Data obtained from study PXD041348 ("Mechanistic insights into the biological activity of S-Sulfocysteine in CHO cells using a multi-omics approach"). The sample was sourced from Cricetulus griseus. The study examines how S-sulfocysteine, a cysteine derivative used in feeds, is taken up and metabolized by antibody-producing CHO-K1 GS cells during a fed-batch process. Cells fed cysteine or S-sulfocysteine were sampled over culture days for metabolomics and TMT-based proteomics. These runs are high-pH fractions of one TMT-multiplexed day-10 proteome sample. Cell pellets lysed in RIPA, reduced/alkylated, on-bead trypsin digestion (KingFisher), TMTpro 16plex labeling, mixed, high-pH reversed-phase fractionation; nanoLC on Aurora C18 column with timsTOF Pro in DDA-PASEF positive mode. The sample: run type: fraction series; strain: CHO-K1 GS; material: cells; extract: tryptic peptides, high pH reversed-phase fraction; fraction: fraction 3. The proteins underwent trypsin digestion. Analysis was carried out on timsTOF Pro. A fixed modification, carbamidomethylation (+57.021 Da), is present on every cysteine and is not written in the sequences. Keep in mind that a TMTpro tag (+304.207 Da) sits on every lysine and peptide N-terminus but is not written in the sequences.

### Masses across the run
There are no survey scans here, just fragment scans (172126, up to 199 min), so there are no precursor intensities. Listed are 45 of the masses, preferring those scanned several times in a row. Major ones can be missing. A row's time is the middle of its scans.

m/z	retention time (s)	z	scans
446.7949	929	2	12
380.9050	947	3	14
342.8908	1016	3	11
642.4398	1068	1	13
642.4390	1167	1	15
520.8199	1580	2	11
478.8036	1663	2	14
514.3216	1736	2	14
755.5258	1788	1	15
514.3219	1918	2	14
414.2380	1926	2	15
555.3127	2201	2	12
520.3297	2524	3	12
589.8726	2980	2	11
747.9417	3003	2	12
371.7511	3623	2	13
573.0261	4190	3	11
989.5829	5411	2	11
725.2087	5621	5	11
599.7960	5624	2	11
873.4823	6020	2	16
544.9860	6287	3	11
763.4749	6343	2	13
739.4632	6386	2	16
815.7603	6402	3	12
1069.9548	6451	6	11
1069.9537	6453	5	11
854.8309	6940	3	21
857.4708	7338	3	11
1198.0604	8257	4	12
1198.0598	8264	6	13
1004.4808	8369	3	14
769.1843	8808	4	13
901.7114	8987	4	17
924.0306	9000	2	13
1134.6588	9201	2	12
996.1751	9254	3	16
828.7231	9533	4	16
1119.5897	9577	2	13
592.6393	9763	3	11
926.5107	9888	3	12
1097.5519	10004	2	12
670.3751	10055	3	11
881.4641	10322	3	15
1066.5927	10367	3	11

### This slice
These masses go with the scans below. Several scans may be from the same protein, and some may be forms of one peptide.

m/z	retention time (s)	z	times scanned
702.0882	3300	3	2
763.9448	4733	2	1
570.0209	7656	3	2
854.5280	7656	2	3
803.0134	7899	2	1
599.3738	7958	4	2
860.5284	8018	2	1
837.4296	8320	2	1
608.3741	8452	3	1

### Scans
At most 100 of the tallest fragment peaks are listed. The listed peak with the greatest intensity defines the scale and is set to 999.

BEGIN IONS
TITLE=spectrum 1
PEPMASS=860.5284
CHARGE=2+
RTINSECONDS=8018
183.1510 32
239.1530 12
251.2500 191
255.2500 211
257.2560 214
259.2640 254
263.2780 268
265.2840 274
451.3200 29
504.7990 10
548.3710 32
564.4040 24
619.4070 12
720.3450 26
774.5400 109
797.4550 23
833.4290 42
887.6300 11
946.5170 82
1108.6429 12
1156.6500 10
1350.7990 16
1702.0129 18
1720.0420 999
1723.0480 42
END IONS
What it could be:
1. DNGELLPILK	90%
From: Glutaredoxin-3 (Glrx3, A0A8C2MFP7)
Fragment matches: y1+ (451.3200), y2+ (564.4040), y4+ (774.5400), y5+ (887.6300), b4+ (720.3450), b5+ (833.4290), b6+ (946.5170), b8+ (1156.6500), precursor+ (1720.0420)

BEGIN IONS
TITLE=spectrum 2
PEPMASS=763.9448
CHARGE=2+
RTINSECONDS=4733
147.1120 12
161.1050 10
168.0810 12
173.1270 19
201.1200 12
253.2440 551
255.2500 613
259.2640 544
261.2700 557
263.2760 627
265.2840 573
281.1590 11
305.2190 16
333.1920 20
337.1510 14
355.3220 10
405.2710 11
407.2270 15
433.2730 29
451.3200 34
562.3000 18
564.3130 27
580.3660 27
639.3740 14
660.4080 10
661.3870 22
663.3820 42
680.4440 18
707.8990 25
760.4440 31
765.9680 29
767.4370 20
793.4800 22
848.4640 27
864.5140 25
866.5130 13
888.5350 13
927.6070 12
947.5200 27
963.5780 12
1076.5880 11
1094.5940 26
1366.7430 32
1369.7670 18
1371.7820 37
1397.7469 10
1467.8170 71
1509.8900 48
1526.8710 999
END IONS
What it could be:
1. QMVANVEK	90%
From: Vesicle transport through interaction with t-SNAREs homolog 1A isoform X1 (Vti1a, A0A9J7JKK0)
Fragment matches: y1+ (451.3200), y2+ (580.3660), y4+ (793.4800), y5+ (864.5140), y6+ (963.5780), b1+ (433.2730), b2+ (564.3130), b3+ (663.3820), b5+ (848.4640), b6+ (947.5200), b7+ (1076.5880)

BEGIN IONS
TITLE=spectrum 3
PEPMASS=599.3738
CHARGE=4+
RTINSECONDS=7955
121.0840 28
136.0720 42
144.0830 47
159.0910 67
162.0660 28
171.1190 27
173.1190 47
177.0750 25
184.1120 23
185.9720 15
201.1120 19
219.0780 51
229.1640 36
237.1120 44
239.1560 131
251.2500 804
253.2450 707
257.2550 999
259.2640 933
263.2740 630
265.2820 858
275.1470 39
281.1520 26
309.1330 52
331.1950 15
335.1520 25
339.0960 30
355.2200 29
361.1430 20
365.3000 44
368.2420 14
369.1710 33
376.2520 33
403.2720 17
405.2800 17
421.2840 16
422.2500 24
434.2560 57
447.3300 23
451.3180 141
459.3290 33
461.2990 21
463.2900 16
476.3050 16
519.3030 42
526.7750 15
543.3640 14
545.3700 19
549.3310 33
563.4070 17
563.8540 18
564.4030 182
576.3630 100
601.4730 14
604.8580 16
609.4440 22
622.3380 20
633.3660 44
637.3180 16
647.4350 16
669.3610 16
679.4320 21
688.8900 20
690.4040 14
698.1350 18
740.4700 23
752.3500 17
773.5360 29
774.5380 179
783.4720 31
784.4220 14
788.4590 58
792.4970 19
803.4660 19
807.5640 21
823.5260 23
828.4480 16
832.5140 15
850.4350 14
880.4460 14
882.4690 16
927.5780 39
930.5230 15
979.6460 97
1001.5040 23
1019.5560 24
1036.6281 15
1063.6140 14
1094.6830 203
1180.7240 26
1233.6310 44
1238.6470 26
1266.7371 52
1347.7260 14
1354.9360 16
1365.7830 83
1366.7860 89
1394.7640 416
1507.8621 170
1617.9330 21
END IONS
Against scan 1, the neutral mass is about 674.42 Da heavier. Shared peaks include that scan's y1+, y2+ and y4+. Moved by the same mass: that scan's b4+ to 1394.7640 (b7+ here), b5+ to 1507.8621 (b8+ here).
What it could be:
1. ELKDNGELLPILK	99%
From: Glutaredoxin-3 (Glrx3, A0A8C2MFP7)
Fragment matches: y1+ (451.3180), y2+ (564.4030), y4+ (774.5380), b1+ (434.2560), b3+ (979.6460), b4+ (1094.6830), b5++ (604.8580), b6++ (633.3660), b7+ (1394.7640), b8+ (1507.8621), b7-H2O++ (688.8900), a7+ (1366.7860)

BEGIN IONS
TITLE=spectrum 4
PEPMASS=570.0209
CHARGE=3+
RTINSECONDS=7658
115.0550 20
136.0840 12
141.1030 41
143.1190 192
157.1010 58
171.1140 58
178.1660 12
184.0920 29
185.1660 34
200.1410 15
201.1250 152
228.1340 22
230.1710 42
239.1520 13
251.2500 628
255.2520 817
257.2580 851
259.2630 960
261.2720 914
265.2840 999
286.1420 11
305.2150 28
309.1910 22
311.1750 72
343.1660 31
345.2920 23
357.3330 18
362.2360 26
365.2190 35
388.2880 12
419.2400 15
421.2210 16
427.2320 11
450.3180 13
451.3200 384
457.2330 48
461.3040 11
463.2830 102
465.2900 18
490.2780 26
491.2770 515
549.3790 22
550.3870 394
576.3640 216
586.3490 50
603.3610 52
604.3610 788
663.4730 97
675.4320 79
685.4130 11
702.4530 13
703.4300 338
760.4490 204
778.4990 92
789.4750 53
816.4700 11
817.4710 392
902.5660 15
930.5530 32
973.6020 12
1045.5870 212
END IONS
What it could be:
1. GELVGGLDIVK	99%
From: Glutaredoxin-3 (Glrx3, A0A8C2MFP7)
Fragment matches: y1+ (451.3200), y2+ (550.3870), y3+ (663.4730), y4+ (778.4990), b1+ (362.2360), b2+ (491.2770), b3+ (604.3610), b4+ (703.4300), b5+ (760.4490), b6+ (817.4710), b7+ (930.5530), b8+ (1045.5870), b3-H2O+ (586.3490), b4-H2O+ (685.4130), a2+ (463.2830), a3+ (576.3640), a4+ (675.4320), a6+ (789.4750), a7+ (902.5660), internal-GGL (228.1340), tag ion (305.2150)

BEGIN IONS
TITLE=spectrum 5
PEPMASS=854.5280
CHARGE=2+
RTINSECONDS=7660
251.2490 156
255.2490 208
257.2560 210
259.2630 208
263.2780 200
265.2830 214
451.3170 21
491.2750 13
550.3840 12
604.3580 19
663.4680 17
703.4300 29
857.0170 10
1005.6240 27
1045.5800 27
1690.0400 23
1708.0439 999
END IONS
Same neutral mass as scan 4, in a different charge state and at about the same time. The peaks in common include scan 4's b2+, b3+, b4+, b8+, y1+, y2+ and y3+.
What it could be:
1. GELVGGLDIVK	90%
From: Glutaredoxin-3 (Glrx3, A0A8C2MFP7)
Fragment matches: y1+ (451.3170), y2+ (550.3840), y3+ (663.4680), y7+ (1005.6240), b2+ (491.2750), b3+ (604.3580), b4+ (703.4300), b8+ (1045.5800), precursor+ (1708.0439)

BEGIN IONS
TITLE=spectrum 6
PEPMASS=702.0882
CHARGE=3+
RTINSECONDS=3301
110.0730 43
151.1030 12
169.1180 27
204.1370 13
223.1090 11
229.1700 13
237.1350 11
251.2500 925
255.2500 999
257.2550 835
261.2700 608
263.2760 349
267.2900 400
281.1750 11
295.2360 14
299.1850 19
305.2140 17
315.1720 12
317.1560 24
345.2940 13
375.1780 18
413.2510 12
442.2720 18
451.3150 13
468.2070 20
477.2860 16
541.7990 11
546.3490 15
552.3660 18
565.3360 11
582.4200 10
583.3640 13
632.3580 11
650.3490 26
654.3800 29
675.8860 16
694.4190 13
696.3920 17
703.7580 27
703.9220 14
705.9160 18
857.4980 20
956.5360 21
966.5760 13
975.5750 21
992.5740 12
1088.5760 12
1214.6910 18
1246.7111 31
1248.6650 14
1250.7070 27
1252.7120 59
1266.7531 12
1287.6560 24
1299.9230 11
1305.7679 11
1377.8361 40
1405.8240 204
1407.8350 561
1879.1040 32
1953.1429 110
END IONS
What it could be: unknown

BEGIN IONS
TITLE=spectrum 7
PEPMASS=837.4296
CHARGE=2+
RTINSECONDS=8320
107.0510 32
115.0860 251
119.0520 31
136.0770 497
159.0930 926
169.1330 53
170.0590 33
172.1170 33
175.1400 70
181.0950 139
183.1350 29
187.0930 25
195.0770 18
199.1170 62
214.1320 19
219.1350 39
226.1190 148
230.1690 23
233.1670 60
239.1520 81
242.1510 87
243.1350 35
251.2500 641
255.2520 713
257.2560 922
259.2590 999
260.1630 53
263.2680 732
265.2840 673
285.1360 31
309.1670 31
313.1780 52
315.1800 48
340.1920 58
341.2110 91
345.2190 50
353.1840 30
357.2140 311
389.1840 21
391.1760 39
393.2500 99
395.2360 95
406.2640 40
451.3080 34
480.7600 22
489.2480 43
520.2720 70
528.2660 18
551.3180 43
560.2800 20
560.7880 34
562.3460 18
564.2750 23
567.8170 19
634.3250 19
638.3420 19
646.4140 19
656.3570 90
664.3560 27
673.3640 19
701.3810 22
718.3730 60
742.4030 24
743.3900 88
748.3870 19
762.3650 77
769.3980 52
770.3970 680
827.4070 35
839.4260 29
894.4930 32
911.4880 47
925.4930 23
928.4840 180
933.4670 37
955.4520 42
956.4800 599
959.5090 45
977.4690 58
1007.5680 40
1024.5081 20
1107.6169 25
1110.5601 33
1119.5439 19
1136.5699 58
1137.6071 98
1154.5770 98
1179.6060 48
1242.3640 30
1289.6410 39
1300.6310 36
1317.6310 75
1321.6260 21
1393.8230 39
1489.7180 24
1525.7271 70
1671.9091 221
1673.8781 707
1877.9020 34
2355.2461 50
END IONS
What it could be:
1. TYSNWPTYPQL	99%
From: Glutaredoxin-3 (Glrx3, A0A8C2MFP7)
Fragment matches: y2+ (260.1630), y3+ (357.2140), y4+ (520.2720), y6+ (718.3730), b1+ (406.2640), b3+ (656.3570), b4+ (770.3970), b5+ (956.4800), b7+ (1154.5770), b8+ (1317.6310), y2-H2O+ (242.1510), y2-NH3+ (243.1350), y3-NH3+ (340.1920), b2-H2O+ (551.3180), b3-H2O+ (638.3420), b7-H2O+ (1136.5699), b8-NH3+ (1300.6310), b10-NH3+ (1525.7271), a4+ (742.4030), a5+ (928.4840), a8+ (1289.6410), internal-YPQ (389.1840), Imm-Y (136.0770), Imm-W (159.0930)

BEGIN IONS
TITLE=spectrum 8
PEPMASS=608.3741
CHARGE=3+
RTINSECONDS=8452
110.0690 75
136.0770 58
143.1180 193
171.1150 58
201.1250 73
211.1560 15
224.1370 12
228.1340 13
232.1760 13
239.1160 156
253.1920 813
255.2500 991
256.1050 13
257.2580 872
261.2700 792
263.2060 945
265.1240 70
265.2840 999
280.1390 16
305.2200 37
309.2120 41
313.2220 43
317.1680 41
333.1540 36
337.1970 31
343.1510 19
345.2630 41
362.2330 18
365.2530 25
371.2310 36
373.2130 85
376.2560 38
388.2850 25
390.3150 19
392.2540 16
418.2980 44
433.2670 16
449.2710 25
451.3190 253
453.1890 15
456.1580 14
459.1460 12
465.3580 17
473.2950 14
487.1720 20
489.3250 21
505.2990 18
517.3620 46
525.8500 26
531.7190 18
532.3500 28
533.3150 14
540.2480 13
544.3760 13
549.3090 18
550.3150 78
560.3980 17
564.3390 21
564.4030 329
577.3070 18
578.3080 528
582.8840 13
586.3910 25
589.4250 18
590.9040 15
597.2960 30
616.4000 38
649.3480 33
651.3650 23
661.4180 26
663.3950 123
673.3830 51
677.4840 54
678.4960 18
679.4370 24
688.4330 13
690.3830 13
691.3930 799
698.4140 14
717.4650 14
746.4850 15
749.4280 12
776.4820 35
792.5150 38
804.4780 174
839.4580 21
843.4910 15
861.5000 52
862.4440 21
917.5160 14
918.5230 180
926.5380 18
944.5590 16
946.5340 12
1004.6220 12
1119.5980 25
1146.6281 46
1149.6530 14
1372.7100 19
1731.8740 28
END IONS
What it could be:
1. SGELIGGLDIIK	99%
From: Glutaredoxin-3 (Glrx3, A0A8C2MFP7)
Fragment matches: y1+ (451.3190), y2+ (564.4030), y3+ (677.4840), y4+ (792.5150), b2+ (449.2710), b3+ (578.3080), b4+ (691.3930), b5+ (804.4780), b6+ (861.5000), b7+ (918.5230), b9+ (1146.6281), y6-NH3++ (473.2950), b4-H2O+ (673.3830), b6-H2O+ (843.4910), a3+ (550.3150), a4+ (663.3950), a5+ (776.4820), internal-IGG (228.1340)

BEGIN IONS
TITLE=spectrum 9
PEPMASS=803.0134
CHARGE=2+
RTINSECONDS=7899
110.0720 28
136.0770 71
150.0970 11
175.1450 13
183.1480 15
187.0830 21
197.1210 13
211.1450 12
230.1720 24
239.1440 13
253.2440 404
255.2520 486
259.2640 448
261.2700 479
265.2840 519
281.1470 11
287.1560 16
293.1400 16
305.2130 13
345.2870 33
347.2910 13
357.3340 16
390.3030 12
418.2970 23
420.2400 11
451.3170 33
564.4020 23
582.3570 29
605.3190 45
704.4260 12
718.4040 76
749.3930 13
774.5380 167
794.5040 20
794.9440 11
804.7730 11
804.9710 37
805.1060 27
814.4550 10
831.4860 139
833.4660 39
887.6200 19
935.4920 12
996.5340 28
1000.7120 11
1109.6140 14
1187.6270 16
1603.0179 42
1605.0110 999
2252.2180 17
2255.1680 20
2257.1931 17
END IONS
Against scan 1, the neutral mass is about 115.03 Da lighter. The peaks in common include scan 1's y1+, y2+, y4+ and y5+. Shifted by that mass: that scan's b4+ to 605.3190 (b3+ here), b5+ to 718.4040 (b4+ here), b6+ to 831.4860 (b5+ here).
What it could be:
1. NGELLPILK	75%
From: Glutaredoxin-3 (Glrx3, A0A8C2MFP7), if the peptide is right
Fragment matches: y1+ (451.3170), y2+ (564.4020), y4+ (774.5380), y5+ (887.6200), y6+ (1000.7120), b3+ (605.3190), b4+ (718.4040), b5+ (831.4860), b5-NH3+ (814.4550), precursor-NH3++ (794.5040), precursor+ (1605.0110), tag ion (305.2130)

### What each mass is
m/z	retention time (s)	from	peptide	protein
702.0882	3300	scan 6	unassigned	-
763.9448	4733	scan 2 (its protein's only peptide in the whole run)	QMVANVEK	Vti1a (rests on one peptide)
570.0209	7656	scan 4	GELVGGLDIVK	Glrx3
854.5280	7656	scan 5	GELVGGLDIVK	Glrx3
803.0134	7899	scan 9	NGELLPILK (uncertain)	Glrx3, if the peptide is right
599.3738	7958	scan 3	ELKDNGELLPILK	Glrx3
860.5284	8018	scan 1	DNGELLPILK	Glrx3
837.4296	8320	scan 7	TYSNWPTYPQL	Glrx3
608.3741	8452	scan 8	SGELIGGLDIIK	Glrx3

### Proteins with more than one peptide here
- Scans 1, 3, 4, 5, 7 and 8: 5 peptides of Glutaredoxin-3 (Glrx3, A0A8C2MFP7). These scans cover residues 195-205, 208-219 and 311-334 of its 337 residues. Scan 9 may belong here too.